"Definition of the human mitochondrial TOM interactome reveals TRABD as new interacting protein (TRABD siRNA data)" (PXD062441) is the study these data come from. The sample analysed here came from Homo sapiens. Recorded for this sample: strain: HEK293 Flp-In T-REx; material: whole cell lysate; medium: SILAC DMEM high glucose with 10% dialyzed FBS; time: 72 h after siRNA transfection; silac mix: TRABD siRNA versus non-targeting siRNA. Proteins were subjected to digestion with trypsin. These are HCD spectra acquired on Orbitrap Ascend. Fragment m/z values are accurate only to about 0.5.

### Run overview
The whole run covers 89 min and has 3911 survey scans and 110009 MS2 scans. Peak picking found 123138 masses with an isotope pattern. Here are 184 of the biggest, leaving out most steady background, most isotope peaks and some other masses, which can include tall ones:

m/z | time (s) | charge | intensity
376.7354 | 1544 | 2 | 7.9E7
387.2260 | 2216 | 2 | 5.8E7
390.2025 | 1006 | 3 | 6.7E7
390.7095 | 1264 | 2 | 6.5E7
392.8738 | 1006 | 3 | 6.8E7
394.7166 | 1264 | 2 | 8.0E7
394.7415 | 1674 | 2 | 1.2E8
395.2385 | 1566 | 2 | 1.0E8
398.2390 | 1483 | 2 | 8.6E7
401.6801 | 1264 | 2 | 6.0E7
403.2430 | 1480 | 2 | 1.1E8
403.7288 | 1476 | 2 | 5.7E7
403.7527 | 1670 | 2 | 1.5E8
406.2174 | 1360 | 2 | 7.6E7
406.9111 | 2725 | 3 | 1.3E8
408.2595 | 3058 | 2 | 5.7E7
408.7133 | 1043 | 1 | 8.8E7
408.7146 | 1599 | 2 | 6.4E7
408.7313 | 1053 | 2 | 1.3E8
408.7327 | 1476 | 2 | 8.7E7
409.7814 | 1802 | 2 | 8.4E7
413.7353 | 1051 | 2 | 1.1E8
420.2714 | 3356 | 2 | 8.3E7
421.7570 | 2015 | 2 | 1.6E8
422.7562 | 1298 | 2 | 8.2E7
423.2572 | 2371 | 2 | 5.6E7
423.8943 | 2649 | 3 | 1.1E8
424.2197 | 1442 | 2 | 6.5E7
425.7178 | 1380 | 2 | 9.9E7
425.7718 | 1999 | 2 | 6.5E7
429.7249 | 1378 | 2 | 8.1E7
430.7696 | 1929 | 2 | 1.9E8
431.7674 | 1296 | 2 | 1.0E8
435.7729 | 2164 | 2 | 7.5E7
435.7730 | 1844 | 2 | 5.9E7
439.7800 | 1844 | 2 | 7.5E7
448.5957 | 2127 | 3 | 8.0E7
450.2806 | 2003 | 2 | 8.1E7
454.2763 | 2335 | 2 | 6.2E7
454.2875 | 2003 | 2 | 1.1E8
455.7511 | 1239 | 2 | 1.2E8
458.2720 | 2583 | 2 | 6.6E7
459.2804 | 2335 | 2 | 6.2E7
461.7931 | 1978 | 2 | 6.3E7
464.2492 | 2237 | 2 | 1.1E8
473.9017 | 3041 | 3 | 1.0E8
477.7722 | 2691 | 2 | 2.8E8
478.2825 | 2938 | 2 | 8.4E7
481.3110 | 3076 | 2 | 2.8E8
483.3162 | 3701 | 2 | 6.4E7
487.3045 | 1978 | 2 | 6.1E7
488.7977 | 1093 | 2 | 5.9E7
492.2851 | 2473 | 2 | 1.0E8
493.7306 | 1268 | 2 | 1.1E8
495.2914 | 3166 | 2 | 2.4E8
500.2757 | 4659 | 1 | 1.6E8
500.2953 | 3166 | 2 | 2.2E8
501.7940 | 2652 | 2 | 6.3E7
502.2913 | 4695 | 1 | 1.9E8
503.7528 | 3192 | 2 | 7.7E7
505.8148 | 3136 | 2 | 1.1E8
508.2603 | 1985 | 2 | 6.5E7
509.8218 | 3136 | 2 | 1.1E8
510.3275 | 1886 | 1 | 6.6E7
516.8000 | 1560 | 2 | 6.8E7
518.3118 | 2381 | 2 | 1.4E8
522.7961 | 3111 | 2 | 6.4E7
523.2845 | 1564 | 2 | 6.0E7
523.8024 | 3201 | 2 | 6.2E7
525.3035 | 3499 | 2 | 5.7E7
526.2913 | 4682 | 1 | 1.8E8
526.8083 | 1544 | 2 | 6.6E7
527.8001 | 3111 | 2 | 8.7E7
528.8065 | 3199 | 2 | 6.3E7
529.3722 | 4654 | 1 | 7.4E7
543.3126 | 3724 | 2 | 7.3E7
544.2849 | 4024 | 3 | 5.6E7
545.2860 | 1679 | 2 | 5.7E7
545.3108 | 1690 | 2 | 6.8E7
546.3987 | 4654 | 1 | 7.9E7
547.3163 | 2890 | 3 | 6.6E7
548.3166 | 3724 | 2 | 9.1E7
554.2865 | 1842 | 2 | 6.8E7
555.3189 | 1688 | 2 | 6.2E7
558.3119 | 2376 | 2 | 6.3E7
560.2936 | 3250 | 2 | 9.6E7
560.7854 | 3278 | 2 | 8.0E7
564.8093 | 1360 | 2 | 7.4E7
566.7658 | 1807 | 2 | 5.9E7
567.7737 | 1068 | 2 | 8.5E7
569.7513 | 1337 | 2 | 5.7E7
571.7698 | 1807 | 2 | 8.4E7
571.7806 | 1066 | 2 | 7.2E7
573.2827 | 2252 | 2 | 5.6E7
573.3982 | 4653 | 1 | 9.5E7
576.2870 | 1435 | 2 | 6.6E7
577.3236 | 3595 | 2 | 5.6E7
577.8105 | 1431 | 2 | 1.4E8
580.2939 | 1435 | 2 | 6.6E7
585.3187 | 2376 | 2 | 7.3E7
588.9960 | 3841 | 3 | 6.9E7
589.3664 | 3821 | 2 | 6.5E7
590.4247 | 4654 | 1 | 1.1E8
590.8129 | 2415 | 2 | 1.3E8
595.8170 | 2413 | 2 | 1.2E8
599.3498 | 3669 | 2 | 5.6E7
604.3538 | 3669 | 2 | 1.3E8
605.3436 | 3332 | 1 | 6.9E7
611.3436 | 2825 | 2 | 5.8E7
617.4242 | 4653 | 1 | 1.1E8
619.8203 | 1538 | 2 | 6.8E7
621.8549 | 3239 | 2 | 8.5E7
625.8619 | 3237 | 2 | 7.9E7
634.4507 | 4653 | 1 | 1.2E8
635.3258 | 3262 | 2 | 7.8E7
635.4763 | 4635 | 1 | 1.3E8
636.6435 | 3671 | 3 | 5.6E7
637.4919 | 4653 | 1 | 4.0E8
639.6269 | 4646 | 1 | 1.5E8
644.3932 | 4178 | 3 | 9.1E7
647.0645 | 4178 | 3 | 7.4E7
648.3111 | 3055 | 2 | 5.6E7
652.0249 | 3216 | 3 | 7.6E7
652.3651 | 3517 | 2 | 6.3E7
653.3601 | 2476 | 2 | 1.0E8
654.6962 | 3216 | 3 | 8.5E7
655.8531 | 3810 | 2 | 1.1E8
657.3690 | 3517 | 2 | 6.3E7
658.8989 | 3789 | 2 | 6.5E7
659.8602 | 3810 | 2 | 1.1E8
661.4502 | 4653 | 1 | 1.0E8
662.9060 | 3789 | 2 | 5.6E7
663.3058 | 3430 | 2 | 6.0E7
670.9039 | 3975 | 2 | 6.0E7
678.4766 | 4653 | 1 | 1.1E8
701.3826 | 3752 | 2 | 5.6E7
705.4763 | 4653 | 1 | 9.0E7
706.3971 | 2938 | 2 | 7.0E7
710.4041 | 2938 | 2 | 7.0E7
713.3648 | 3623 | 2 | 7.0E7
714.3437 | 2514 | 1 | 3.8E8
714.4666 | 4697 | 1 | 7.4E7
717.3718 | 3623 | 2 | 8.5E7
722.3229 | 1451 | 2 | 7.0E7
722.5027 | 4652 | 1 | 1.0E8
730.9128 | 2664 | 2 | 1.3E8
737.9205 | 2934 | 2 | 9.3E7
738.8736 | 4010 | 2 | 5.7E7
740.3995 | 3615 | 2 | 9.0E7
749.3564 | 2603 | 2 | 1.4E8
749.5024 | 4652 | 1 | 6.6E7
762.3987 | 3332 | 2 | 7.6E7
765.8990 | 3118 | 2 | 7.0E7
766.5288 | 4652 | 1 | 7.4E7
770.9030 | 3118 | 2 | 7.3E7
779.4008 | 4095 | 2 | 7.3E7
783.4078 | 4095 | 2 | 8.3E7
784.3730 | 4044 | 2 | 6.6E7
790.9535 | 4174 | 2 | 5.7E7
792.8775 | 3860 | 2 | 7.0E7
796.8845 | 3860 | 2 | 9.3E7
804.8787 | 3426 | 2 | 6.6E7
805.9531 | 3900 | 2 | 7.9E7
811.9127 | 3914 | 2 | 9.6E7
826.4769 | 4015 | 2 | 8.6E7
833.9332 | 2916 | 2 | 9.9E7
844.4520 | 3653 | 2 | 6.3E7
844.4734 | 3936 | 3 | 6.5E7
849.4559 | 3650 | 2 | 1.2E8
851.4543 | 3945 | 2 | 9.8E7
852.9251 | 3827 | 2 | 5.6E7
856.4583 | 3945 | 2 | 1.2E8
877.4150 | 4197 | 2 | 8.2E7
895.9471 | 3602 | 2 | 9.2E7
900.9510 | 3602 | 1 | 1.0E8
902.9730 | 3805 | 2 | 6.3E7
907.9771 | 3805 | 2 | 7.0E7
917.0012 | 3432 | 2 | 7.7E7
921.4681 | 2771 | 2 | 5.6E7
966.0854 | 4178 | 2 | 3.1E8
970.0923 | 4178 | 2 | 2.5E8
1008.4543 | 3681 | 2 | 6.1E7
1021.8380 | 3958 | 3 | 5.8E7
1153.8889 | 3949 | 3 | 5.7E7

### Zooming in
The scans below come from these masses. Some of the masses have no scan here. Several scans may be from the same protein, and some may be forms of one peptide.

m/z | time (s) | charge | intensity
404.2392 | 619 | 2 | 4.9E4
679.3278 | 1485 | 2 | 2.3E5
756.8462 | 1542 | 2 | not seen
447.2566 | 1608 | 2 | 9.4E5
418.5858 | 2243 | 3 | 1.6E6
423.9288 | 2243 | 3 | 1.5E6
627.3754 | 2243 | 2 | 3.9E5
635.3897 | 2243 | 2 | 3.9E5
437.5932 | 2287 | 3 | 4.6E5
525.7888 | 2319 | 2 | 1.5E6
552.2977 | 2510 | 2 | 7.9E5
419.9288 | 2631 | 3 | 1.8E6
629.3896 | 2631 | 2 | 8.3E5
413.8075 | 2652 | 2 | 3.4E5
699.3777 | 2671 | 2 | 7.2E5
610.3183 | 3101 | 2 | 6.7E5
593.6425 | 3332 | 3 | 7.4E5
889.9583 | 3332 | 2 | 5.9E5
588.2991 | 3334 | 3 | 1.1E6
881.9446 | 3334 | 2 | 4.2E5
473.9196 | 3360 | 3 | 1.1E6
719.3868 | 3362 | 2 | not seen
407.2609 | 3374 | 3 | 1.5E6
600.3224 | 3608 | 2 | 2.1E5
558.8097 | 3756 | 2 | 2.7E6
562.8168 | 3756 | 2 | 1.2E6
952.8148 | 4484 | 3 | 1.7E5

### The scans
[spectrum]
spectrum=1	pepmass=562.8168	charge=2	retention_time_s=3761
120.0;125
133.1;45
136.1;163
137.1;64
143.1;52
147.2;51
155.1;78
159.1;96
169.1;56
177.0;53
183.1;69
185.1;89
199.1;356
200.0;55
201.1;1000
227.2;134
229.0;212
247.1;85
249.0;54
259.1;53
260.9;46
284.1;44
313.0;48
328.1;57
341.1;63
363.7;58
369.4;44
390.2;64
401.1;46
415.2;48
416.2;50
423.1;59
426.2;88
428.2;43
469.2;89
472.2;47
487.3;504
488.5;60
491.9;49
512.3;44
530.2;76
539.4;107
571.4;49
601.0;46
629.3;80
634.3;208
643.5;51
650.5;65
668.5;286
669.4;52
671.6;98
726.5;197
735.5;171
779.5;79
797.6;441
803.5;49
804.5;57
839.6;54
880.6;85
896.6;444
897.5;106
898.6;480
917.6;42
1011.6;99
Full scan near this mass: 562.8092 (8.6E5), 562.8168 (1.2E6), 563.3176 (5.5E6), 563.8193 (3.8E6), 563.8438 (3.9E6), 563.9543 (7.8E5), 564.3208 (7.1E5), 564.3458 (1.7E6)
Matched peaks: 155.1 y1, 426.2 y4, 539.4 y5, 668.5 y6, 797.6 y7, 896.6 y8, 229.0 b2, 328.1 b3, 650.5 y6-18, 779.5 y7-18, 201.1 a2, 669.4 y6 13C, 897.5 y8 13C
Ranked matches: {"DIVEELSALK[+8.0142]": "99%"}
Protein: Proliferation marker protein Ki-67 (MKI67, P46013)

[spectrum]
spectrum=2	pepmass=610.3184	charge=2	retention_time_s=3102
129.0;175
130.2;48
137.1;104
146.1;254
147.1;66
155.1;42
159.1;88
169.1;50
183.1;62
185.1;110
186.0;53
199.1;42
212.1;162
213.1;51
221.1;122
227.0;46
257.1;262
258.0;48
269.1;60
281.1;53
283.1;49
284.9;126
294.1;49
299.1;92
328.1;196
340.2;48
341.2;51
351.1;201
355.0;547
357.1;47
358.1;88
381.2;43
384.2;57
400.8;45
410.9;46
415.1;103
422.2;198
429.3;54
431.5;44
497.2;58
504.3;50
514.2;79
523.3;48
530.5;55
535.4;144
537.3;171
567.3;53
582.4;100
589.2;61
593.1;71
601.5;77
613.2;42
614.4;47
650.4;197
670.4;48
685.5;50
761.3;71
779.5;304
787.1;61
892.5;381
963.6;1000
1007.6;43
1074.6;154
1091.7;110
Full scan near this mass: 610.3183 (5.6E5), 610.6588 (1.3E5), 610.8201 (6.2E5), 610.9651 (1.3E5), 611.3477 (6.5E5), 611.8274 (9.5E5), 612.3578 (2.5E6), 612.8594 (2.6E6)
Matched peaks: 294.1 y2, 351.1 y3, 422.2 y4, 535.4 y5, 650.4 y6, 779.5 y7, 892.5 y8, 963.6 y9, 1091.7 y10, 129.0 b1, 257.1 b2, 328.1 b3, 685.5 b6, 761.3 y7-18, 1074.6 y10-17, 537.3 y10-18^2, 601.5 prec-18^2
Ranked matches: {"[+57.0215]-AQALEDLAGFK": "45%", "[+57.0215]-AQAIEDLAGFK": "45%"}
Protein: Proliferation marker protein Ki-67 (MKI67, P46013)

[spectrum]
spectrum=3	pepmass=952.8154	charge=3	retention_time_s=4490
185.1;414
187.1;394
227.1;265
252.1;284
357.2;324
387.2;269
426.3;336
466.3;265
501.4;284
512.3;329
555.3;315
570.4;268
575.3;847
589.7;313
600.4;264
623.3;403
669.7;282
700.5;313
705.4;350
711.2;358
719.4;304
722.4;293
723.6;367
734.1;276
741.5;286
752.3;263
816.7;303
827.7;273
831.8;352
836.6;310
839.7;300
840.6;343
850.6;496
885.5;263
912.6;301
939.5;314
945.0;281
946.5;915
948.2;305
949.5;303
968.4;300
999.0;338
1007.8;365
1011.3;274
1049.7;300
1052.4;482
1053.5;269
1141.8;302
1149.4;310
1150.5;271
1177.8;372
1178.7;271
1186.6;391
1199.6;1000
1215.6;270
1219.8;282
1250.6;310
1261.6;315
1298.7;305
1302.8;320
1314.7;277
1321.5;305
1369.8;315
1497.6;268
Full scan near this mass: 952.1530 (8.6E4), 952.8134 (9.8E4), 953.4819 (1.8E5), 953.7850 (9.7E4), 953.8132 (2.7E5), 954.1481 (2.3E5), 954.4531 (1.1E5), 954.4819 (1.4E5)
Matched peaks: 185.1 y1, 623.3 y5, 722.4 y6, 850.6 y8, 1052.4 y10, 1199.6 y11, 600.4 y11^2, 1298.7 y12, 1369.8 y13, 1497.6 y14, 999.0 y19^2, 1141.8 y22^2, 575.3 b5, 946.5 b18^2, 187.1 b2-18, 1053.5 y10 13C
Ranked matches: {"GFLQEGDLISAEVQAVFSDGAVSLHTR[+10.0083]": "90%"}
Protein: Exosome complex component RRP4 (EXOSC2, Q13868)

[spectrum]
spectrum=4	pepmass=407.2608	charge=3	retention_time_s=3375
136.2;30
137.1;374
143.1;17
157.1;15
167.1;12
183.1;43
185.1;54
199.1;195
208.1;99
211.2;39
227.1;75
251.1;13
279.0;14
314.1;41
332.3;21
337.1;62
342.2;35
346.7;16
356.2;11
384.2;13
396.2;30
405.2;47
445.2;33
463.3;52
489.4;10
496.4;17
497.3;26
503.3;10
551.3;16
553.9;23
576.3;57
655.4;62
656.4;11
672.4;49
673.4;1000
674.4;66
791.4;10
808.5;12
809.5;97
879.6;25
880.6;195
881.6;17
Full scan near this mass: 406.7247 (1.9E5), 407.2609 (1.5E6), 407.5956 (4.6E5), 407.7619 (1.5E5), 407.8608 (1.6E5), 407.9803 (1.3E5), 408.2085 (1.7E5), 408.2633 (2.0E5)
Matched peaks: 185.1 y1, 332.3 y2, 463.3 y3, 576.3 y4, 673.4 y5, 337.1 y5^2, 809.5 y6, 405.2 y6^2, 880.6 y7, 497.3 y8^2, 553.9 y9^2, 227.1 b2, 199.1 a2, 674.4 y5 13C, 881.6 y7 13C
Ranked matches: {"ILIAK[+8.0142]PIMFR[+10.0083]": "99%"}
Protein: Ras GTPase-activating protein-binding protein 2 (G3BP2, Q9UN86)

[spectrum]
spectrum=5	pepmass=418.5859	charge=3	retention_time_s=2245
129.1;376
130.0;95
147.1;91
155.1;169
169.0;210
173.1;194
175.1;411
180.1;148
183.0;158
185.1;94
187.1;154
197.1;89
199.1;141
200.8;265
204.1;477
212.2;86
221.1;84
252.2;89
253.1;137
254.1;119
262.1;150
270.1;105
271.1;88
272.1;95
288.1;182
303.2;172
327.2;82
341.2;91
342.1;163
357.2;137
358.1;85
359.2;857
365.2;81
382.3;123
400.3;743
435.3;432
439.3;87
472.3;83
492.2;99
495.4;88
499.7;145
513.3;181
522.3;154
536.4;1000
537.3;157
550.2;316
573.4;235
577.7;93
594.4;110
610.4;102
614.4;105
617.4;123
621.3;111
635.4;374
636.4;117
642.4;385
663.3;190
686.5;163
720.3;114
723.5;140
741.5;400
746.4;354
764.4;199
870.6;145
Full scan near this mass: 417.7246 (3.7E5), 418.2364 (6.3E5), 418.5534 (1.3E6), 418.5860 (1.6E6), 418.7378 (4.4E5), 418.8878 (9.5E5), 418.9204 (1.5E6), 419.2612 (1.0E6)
Matched peaks: 147.1 y1, 204.1 y2, 303.2 y3, 400.3 y4, 200.8 y4^2, 741.5 y7, 870.6 y8, 642.4 b6, 187.1 y2-17, 382.3 y4-18, 129.1 a2 or y1-18, 495.4 b5-18 or y5-18, 513.3 y5 or b5
Ranked matches: {"VGVKEEVLPVGK": "99%"}
Protein: Proliferation marker protein Ki-67 (MKI67, P46013)

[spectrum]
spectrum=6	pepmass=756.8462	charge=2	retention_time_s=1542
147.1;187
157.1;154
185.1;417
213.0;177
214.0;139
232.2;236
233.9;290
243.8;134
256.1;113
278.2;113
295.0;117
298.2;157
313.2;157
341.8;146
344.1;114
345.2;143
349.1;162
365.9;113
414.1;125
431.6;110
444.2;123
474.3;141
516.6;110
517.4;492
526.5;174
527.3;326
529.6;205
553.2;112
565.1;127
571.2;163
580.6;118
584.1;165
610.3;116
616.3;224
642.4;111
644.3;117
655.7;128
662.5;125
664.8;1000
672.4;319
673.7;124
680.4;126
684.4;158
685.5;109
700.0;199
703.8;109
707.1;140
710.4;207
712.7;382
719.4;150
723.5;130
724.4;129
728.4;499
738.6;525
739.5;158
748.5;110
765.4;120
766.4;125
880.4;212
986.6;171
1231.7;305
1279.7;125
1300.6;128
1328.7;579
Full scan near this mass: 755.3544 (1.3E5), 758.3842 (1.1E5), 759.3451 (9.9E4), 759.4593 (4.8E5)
Matched peaks: 474.3 y4, 571.2 y5, 672.4 y6, 1231.7 y11, 616.3 y11^2, 1328.7 y12, 664.8 y12^2, 157.1 a2, 185.1 y1 or b2
Ranked matches: {"SPPPESMDTPTSTR[+10.0083]": "65%"}
Protein: Proliferation marker protein Ki-67 (MKI67, P46013), if the peptide is right

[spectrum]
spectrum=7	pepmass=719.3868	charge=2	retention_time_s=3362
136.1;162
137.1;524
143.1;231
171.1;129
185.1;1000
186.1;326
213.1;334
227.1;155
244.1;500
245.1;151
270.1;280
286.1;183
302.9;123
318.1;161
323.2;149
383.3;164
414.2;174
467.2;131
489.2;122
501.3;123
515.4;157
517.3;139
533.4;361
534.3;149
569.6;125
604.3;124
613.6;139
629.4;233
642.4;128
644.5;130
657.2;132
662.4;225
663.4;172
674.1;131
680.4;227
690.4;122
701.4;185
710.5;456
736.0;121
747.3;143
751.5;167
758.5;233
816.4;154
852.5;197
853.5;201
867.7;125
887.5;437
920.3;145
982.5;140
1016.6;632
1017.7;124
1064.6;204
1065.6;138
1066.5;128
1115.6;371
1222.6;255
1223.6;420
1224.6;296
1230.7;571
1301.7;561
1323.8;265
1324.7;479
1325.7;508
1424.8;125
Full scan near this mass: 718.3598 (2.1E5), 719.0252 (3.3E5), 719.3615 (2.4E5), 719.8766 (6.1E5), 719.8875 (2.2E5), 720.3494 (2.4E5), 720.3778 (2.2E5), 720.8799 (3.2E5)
Matched peaks: 185.1 y1, 629.4 y5, 758.5 y6, 887.5 y7, 1016.6 y8, 1115.6 y9, 1230.7 y10, 1301.7 y11, 323.2 b3, 680.4 b6, 533.4 b5-18, 662.4 b6-18, 710.5 prec-18^2, 1017.7 y8 13C
Ranked matches: {"K[+8.0142]ADVEEEFLALR[+10.0083]": "99%"}
Protein: Proliferation marker protein Ki-67 (MKI67, P46013)

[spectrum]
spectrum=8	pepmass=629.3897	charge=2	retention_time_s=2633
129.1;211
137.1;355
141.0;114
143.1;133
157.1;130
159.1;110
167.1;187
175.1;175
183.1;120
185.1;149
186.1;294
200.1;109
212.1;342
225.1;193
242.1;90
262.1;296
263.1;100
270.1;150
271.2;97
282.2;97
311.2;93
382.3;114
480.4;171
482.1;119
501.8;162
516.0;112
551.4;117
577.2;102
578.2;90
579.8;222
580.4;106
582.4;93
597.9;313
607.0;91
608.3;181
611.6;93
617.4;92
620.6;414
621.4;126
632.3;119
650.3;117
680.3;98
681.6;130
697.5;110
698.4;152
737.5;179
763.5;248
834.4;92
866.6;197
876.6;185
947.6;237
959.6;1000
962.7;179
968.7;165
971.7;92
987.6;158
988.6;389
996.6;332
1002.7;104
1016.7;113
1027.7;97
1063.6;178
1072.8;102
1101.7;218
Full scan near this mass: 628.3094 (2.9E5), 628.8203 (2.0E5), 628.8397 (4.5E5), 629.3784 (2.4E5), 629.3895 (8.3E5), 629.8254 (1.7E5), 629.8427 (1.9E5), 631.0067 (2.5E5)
Matched peaks: 212.1 y2, 311.2 y3, 382.3 y4, 737.5 y7, 866.6 y8, 1002.7 y9, 1101.7 y10, 551.4 y10^2, 157.1 b2, 763.5 b7, 876.6 b8, 947.6 b9, 137.1 y1-18, 632.3 b6-18, 129.1 a2, 620.6 prec-18^2
Ranked matches: {"VGVK[+8.0142]EELLAVGK[+8.0142]": "99%"}
Protein: Proliferation marker protein Ki-67 (MKI67, P46013)

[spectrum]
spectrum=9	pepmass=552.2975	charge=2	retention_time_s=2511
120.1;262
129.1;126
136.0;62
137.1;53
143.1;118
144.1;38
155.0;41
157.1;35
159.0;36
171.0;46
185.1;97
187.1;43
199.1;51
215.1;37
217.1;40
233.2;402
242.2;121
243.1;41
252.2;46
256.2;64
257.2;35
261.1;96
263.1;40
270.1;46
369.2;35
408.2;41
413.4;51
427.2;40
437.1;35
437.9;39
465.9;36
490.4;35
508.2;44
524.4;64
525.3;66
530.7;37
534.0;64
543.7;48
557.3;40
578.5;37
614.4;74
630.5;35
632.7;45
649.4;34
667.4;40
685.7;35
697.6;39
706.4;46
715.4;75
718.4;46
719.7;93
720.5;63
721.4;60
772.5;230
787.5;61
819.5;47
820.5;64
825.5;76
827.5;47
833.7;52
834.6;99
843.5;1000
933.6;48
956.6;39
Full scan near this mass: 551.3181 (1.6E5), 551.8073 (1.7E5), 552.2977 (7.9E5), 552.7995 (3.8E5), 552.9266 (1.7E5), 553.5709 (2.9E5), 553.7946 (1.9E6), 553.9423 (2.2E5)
Matched peaks: 185.1 y1, 557.3 y4, 614.4 y5, 715.4 y6, 772.5 y7, 843.5 y8, 956.6 y9, 261.1 b2, 490.4 b5, 820.5 b8, 825.5 y8-18, 233.2 a2
Ranked matches: {"FIAGTGC[+57.0215]LVR[+10.0083]": "99%"}
Protein: Glycerol-3-phosphate phosphatase (PGP, A6NDG6)

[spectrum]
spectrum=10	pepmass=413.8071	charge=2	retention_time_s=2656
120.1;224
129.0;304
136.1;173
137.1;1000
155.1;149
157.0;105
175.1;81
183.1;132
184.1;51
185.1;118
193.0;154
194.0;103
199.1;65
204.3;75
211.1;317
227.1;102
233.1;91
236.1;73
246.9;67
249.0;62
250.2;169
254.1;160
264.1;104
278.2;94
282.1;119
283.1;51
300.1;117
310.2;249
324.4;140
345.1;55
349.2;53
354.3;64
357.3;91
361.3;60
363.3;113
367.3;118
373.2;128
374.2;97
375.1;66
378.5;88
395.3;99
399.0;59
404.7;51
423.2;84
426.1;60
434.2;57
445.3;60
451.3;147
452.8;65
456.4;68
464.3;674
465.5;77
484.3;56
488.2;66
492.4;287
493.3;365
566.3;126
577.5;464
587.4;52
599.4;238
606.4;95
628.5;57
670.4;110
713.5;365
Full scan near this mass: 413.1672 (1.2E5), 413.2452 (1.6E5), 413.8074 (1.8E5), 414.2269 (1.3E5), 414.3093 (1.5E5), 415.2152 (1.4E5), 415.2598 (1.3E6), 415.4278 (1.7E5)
Matched peaks: 155.1 y1, 254.1 y2, 367.3 y3, 464.3 y4, 577.5 y5, 713.5 y6, 357.3 y6^2, 250.2 b2, 363.3 b3, 137.1 y1-18, 236.1 y2-18, 349.2 y3-18, 465.5 y4 13C
Ranked matches: {"LK[+8.0142]IPLVK[+8.0142]": "99%"}
Protein: Proliferation marker protein Ki-67 (MKI67, P46013)

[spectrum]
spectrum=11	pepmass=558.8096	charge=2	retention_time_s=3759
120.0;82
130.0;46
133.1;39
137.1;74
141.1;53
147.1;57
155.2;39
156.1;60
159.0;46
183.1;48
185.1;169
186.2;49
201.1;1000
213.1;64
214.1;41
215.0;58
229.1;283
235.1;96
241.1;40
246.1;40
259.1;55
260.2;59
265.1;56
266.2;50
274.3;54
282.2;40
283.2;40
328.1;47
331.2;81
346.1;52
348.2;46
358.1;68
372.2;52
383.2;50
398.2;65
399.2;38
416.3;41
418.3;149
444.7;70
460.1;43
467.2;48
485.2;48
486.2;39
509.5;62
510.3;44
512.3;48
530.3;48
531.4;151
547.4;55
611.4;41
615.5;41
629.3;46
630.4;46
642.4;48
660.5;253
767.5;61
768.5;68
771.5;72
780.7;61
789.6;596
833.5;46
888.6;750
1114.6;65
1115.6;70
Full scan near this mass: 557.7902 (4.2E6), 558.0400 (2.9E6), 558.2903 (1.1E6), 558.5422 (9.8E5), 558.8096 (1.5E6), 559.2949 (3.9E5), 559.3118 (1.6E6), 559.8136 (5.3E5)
Compared with scan 1, the neutral mass is about 8.01 Da lighter. The peaks in common include that scan's b2 and b3. Moved by the same mass: scan 1's y1 to 147.1, y4 to 418.3, y5 to 531.4, y6 to 660.5, y7 to 789.6.
Matched peaks: 147.1 y1, 260.2 y2, 331.2 y3, 418.3 y4, 531.4 y5, 660.5 y6, 789.6 y7, 888.6 y8, 229.1 b2, 328.1 b3, 130.0 y1-17, 642.4 y6-18, 771.5 y7-18, 768.5 b7-18, 201.1 a2
Ranked matches: {"DIVEELSALK": "99%"}
Protein: Proliferation marker protein Ki-67 (MKI67, P46013)

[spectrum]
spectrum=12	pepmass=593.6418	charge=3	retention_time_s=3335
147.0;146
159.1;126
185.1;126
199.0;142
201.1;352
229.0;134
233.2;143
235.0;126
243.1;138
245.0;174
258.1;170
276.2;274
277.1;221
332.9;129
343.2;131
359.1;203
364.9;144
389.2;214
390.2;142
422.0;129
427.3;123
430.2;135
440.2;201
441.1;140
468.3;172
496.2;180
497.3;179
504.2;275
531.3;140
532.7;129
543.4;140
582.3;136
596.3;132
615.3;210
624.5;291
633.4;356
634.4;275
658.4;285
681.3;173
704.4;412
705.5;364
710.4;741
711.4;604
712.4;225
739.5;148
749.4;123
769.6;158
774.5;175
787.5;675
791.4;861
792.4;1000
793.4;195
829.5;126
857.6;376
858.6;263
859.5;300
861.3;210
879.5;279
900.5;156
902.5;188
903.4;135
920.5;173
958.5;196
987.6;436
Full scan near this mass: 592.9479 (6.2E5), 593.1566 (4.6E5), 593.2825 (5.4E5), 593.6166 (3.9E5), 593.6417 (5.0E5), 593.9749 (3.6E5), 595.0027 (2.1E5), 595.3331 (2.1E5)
Matched peaks: 359.1 y3, 430.2 y4, 543.4 y5, 658.4 y6, 787.5 y7, 900.5 y8, 987.6 y9, 332.9 b6^2, 792.4 b7, 879.5 b8, 440.2 b8^2, 739.5 b14^2, 774.5 b7-18, 793.4 b7 13C
Ranked matches: {"TPK[+8.0142]EEAQSLEDLAGFK[+8.0142]": "99%"}
Protein: Proliferation marker protein Ki-67 (MKI67, P46013)

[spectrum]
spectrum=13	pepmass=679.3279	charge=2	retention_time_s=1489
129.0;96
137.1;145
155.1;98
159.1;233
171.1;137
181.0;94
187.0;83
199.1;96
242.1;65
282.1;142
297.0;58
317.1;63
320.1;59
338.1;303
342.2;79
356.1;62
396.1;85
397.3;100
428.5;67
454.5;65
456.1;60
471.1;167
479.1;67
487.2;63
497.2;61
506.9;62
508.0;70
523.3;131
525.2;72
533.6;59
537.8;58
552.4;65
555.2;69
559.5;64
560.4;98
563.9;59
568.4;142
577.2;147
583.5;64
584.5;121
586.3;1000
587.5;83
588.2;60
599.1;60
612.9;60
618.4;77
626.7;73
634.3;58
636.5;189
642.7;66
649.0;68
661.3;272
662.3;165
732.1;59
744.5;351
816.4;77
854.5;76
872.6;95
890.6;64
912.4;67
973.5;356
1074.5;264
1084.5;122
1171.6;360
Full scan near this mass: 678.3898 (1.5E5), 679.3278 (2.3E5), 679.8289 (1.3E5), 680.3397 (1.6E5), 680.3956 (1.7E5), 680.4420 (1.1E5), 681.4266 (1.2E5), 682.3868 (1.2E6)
Matched peaks: 155.1 y1, 242.1 y2, 356.1 y3, 471.1 y4, 584.5 y5, 744.5 y6, 872.6 y7, 973.5 y8, 1074.5 y9, 537.8 y9^2, 1171.6 y10, 586.3 y10^2, 187.0 b2, 137.1 y1-18, 854.5 y7-18, 159.1 a2
Ranked matches: {"SVPTTQC[+57.0215]LDNSK[+8.0142]": "99%"}
Protein: Proliferation marker protein Ki-67 (MKI67, P46013)

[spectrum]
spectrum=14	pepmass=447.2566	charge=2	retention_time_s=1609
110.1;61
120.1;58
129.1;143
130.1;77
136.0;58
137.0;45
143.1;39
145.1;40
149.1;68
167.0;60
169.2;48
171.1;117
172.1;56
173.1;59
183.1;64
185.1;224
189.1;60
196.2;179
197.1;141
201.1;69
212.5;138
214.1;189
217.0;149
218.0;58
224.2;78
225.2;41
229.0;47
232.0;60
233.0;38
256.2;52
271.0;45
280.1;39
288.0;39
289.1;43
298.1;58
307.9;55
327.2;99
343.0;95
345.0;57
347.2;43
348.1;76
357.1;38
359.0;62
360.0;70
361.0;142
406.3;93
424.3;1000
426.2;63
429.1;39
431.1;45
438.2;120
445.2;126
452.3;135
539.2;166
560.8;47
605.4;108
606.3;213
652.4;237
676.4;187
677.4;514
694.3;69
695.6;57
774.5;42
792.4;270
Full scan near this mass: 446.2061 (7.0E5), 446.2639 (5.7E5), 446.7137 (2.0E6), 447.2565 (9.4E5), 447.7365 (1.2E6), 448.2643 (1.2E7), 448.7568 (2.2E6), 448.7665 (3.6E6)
Matched peaks: 185.1 y1, 256.2 y2, 424.3 y4, 539.2 y5, 652.4 y6, 406.3 y4-18, 224.2 b2-18, 452.3 b4-18, 214.1 a2, 327.2 y3 or a3, 438.2 prec-18^2
Ranked matches: {"QILDPAAR[+10.0083]": "99%"}
Protein: Proliferation marker protein Ki-67 (MKI67, P46013)

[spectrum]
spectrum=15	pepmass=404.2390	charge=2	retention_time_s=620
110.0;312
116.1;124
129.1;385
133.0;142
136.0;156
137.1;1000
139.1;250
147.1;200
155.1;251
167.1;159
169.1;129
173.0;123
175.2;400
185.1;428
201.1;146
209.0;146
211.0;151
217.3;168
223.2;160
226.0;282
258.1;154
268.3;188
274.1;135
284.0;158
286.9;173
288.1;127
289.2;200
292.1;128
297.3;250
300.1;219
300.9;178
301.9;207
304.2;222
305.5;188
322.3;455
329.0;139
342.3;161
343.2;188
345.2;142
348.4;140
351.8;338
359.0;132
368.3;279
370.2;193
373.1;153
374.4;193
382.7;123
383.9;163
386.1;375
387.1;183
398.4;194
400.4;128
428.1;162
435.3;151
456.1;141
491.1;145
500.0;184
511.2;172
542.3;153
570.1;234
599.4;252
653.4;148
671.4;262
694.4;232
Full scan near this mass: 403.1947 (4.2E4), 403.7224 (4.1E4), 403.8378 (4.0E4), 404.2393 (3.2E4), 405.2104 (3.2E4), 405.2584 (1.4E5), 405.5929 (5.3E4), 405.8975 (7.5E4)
Matched peaks: 155.1 y1, 226.0 y2, 297.3 y3, 368.3 y4, 570.1 y6, 671.4 y7, 511.2 b5, 653.4 b7, 137.1 y1-18
Ranked matches: {"K[+8.0142]TAMAAAK[+8.0142]": "65%"}
Protein: Large ribosomal subunit protein eL24 (RPL24, P83731), if the peptide is right

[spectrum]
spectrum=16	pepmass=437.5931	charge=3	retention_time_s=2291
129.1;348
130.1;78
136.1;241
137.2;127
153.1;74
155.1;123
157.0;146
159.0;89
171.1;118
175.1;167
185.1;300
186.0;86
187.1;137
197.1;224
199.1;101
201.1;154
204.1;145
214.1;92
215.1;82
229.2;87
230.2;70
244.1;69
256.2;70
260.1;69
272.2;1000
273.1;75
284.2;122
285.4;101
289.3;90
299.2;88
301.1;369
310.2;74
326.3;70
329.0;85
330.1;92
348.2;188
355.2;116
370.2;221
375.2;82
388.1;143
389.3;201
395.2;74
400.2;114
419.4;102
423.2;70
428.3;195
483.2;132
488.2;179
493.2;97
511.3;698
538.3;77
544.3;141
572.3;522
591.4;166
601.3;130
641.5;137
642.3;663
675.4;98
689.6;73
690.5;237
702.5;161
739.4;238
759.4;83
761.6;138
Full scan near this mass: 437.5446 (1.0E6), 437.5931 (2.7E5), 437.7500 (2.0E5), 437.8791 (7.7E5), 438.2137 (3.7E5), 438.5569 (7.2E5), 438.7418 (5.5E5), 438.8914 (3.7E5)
Matched peaks: none made
Ranked matches: none found

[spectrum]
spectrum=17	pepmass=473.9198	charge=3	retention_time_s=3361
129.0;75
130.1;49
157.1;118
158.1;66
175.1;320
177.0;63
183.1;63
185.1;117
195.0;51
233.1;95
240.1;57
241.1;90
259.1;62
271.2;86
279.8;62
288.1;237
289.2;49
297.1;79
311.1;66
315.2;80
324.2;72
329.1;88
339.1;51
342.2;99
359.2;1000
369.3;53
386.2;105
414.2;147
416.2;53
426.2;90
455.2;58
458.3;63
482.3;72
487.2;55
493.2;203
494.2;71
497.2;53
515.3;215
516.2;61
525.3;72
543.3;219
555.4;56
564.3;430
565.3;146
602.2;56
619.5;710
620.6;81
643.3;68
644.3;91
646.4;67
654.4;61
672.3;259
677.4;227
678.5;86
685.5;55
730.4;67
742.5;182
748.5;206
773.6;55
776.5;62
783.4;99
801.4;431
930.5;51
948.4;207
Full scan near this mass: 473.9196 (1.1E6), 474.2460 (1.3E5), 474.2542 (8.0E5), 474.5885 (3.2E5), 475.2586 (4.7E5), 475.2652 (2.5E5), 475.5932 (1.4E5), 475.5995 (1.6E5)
Matched peaks: 175.1 y1, 288.1 y2, 359.2 y3, 619.5 y5, 748.5 y6, 646.4 y11^2, 315.2 b3, 414.2 b4, 543.3 b5, 672.3 b6, 801.4 b7, 948.4 b8, 157.1 y1-18, 271.2 y2-17, 342.2 y3-17, 730.4 y6-18, 297.1 b3-18, 525.3 b5-18, 783.4 b7-18, 930.5 b8-18, 386.2 a4, 515.3 a5, 620.6 y5 13C
Ranked matches: {"KADVEEEFLALR": "99%"}
Protein: Proliferation marker protein Ki-67 (MKI67, P46013)

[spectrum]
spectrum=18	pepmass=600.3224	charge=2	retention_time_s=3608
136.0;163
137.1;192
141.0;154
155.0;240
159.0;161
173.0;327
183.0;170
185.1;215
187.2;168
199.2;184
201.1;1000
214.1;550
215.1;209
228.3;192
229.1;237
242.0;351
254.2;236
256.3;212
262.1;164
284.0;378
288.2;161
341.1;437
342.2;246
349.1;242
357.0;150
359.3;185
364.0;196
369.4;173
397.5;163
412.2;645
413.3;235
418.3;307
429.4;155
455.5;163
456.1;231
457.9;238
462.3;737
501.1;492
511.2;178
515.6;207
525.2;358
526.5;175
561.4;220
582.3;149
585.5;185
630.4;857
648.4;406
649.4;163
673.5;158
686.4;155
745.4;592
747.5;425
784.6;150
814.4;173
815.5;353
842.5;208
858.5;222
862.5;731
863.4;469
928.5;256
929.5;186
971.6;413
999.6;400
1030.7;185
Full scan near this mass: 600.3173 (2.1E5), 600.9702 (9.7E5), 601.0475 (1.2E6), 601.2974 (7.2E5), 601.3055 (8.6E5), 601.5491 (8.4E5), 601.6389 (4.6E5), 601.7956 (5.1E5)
Matched peaks: 155.0 y1, 359.3 y3, 686.4 y6, 815.5 y7, 928.5 y8, 999.6 y9, 201.1 b2, 137.1 y1-18, 183.0 b2-18, 254.2 b3-18, 173.0 a2, 929.5 y8 13C
Ranked matches: {"AEALEDLVGFK[+8.0142]": "99%"}
Protein: Proliferation marker protein Ki-67 (MKI67, P46013)

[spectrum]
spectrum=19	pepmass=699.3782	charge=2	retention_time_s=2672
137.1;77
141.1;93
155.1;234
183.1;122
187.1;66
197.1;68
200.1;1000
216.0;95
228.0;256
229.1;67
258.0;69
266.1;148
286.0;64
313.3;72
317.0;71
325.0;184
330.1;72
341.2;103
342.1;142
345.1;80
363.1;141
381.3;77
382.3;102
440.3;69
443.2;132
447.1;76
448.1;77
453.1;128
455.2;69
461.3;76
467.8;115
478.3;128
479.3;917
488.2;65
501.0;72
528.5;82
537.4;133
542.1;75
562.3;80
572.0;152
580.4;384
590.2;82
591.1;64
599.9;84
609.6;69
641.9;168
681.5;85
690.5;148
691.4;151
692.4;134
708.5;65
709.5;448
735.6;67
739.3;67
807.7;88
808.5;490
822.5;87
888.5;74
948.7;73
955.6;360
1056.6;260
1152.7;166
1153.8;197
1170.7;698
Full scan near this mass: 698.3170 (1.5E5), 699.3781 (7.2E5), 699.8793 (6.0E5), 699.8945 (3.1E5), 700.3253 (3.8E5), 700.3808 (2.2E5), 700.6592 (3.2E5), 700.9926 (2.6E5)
Matched peaks: 155.1 y1, 382.3 y3, 479.3 y4, 580.4 y5, 709.5 y6, 808.5 y7, 955.6 y8, 478.3 y8^2, 1056.6 y9, 1170.7 y10, 342.1 b3, 443.2 b4, 590.2 b5, 137.1 y1-18, 266.1 y2-17, 461.3 y4-18, 1152.7 y10-18, 325.0 b3-17, 200.1 a2, 562.3 a5, 690.5 prec-18^2
Ranked matches: {"NINTFVETPVQK[+8.0142]": "99%"}
Protein: Proliferation marker protein Ki-67 (MKI67, P46013)

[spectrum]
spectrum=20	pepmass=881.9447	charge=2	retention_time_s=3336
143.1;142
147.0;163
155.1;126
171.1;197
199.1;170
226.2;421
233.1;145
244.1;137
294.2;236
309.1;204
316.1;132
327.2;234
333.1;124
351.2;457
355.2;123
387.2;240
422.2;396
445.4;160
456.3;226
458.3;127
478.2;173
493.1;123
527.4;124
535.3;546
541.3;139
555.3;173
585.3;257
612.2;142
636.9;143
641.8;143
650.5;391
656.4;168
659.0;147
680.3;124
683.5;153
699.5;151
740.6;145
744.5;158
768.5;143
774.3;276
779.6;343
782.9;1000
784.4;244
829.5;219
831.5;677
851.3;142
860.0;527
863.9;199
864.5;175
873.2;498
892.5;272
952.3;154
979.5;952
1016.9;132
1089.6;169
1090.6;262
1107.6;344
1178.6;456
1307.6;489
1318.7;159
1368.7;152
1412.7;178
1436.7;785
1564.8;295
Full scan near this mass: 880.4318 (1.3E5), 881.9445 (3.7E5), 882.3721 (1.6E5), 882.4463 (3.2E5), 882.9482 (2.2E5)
Matched peaks: 147.0 y1, 294.2 y2, 351.2 y3, 422.2 y4, 535.3 y5, 650.5 y6, 892.5 y8, 979.5 y9, 1107.6 y10, 1178.6 y11, 1307.6 y12, 1436.7 y13, 1564.8 y14, 782.9 y14^2, 831.5 y15^2, 199.1 b2, 327.2 b3, 456.3 b4, 585.3 b5, 656.4 b6, 784.4 b7, 1412.7 b13, 333.1 y3-18, 1089.6 y10-18, 1090.6 y10-17, 171.1 a2, 873.2 prec-18^2
Ranked matches: {"TPKEEAQSLEDLAGFK": "99%"}
Protein: Proliferation marker protein Ki-67 (MKI67, P46013)

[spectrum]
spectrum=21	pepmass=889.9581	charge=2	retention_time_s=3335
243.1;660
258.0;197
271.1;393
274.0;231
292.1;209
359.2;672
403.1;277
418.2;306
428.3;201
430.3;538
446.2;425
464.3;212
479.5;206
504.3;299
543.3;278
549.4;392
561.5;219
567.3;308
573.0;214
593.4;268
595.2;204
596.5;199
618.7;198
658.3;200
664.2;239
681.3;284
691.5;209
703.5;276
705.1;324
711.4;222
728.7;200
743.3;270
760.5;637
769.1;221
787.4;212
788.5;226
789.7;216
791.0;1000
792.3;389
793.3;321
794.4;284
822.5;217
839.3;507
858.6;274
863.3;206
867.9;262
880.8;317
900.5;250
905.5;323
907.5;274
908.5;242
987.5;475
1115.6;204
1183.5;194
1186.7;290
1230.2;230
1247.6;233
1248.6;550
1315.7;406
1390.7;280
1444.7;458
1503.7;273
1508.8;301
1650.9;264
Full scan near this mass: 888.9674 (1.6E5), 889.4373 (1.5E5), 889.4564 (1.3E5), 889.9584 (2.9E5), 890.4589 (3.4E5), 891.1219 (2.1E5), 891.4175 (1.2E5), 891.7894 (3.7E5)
The same neutral mass as scan 12, at another charge and at about the same time. Recurring here: that scan's b7, y3, y4, y5, y6, y7, y8 and y9.
Matched peaks: 359.2 y3, 430.3 y4, 543.3 y5, 658.3 y6, 787.4 y7, 900.5 y8, 987.5 y9, 1115.6 y10, 1186.7 y11, 1315.7 y12, 1444.7 y13, 791.0 y14^2, 839.3 y15^2, 464.3 b4, 593.4 b5, 664.2 b6, 792.3 b7, 561.5 b10^2, 446.2 b4-18, 880.8 prec-18^2
Ranked matches: {"TPK[+8.0142]EEAQSLEDLAGFK[+8.0142]": "99%"}
Protein: Proliferation marker protein Ki-67 (MKI67, P46013)

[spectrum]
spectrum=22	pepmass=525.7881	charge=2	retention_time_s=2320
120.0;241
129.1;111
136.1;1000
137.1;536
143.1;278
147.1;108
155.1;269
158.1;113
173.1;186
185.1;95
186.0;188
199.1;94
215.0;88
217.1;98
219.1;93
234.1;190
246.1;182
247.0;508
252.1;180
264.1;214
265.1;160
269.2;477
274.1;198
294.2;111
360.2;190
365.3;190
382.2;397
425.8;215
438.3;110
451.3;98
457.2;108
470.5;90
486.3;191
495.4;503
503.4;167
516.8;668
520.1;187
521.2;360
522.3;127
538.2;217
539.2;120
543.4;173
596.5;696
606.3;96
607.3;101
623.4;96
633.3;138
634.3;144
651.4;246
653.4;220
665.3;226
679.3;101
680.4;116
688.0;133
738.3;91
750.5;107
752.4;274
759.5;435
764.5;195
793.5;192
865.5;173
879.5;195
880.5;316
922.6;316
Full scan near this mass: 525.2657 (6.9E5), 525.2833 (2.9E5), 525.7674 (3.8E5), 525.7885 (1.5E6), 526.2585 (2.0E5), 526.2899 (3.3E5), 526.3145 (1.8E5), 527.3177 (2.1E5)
Matched peaks: 155.1 y1, 269.2 y2, 382.2 y3, 495.4 y4, 596.5 y5, 759.5 y6, 922.6 y7, 252.1 y2-17, 365.3 y3-17, 274.1 b2-18, 538.2 b4-18, 651.4 b5-18, 764.5 b6-18, 264.1 a2, 516.8 prec-18^2, 136.1 Imm-Y
Ranked matches: {"QYYTLLNK[+8.0142]": "99%"}
Protein: Ras GTPase-activating protein-binding protein 2 (G3BP2, Q9UN86)

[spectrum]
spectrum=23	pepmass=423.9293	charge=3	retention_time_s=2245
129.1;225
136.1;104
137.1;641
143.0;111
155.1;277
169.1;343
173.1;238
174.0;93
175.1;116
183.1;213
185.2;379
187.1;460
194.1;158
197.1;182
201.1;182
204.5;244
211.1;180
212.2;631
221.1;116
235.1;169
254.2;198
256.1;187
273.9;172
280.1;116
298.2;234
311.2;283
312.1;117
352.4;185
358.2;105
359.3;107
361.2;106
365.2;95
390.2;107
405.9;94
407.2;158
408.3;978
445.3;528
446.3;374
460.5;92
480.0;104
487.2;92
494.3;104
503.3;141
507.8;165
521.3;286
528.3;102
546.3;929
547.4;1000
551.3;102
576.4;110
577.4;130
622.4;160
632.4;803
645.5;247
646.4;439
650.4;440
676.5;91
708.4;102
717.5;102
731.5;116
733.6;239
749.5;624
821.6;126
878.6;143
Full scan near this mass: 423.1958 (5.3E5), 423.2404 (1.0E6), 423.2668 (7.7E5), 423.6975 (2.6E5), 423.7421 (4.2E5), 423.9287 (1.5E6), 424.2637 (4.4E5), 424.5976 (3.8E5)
Matched peaks: 155.1 y1, 212.2 y2, 311.2 y3, 408.3 y4, 878.6 y8, 507.8 y9^2, 650.4 b6, 137.1 y1-18, 194.1 y2-18, 632.4 b6-18, 129.1 a2, 503.3 b5-18 or y5-18, 521.3 y5 or b5, 749.5 y7 or b7
Ranked matches: {"VGVK[+8.0142]EEVLPVGK[+8.0142]": "99%"}
Protein: Proliferation marker protein Ki-67 (MKI67, P46013)

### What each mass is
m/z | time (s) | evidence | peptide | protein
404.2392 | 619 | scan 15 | K[+8.0142]TAMAAAK[+8.0142] (uncertain) | RPL24, if the peptide is right
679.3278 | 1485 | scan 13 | SVPTTQC[+57.0215]LDNSK[+8.0142] | MKI67
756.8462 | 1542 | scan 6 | SPPPESMDTPTSTR[+10.0083] (uncertain) | MKI67, if the peptide is right
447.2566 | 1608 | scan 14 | QILDPAAR[+10.0083] | MKI67
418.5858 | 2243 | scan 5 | VGVKEEVLPVGK | MKI67
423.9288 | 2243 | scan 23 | VGVK[+8.0142]EEVLPVGK[+8.0142] | MKI67
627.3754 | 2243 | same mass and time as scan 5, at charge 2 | VGVKEEVLPVGK | MKI67
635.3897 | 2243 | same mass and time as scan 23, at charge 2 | VGVK[+8.0142]EEVLPVGK[+8.0142] | MKI67
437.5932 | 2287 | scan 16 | not assigned | -
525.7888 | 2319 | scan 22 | QYYTLLNK[+8.0142] | G3BP2
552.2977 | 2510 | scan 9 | FIAGTGC[+57.0215]LVR[+10.0083] | PGP
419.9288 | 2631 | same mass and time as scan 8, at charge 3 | VGVK[+8.0142]EELLAVGK[+8.0142] | MKI67
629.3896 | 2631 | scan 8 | VGVK[+8.0142]EELLAVGK[+8.0142] | MKI67
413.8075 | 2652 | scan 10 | LK[+8.0142]IPLVK[+8.0142] | MKI67
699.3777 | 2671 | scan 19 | NINTFVETPVQK[+8.0142] | MKI67
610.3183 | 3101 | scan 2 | [+57.0215]-AQALEDLAGFK (I or L uncertain) | MKI67
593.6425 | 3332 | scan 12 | TPK[+8.0142]EEAQSLEDLAGFK[+8.0142] | MKI67
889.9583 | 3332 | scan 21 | TPK[+8.0142]EEAQSLEDLAGFK[+8.0142] | MKI67
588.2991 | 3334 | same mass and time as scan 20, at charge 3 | TPKEEAQSLEDLAGFK | MKI67
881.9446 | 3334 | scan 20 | TPKEEAQSLEDLAGFK | MKI67
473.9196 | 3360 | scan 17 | KADVEEEFLALR | MKI67
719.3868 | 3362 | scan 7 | K[+8.0142]ADVEEEFLALR[+10.0083] | MKI67
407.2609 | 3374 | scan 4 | ILIAK[+8.0142]PIMFR[+10.0083] | G3BP2
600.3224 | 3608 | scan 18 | AEALEDLVGFK[+8.0142] | MKI67
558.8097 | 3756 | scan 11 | DIVEELSALK | MKI67
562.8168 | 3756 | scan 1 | DIVEELSALK[+8.0142] | MKI67
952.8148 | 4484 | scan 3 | GFLQEGDLISAEVQAVFSDGAVSLHTR[+10.0083] | EXOSC2

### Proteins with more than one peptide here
- Scans 1, 2, 5, 7, 8, 10, 11, 12, 13, 14, 17, 18, 19, 20, 21 and 23: 11 peptides of Proliferation marker protein Ki-67 (MKI67, P46013). These scans cover residues 220-231, 1032-1043, 1074-1081, 1091-1106, 1153-1164, 1218-1228, 2006-2017, 2129-2138, 2399-2410, 2431-2441 and 2482-2488 of its 3256 residues. Scan 6 may belong here too.
- Scans 4 and 22: 2 peptides of Ras GTPase-activating protein-binding protein 2 (G3BP2, Q9UN86). These scans cover residues 18-25 and 388-397 of its 482 residues.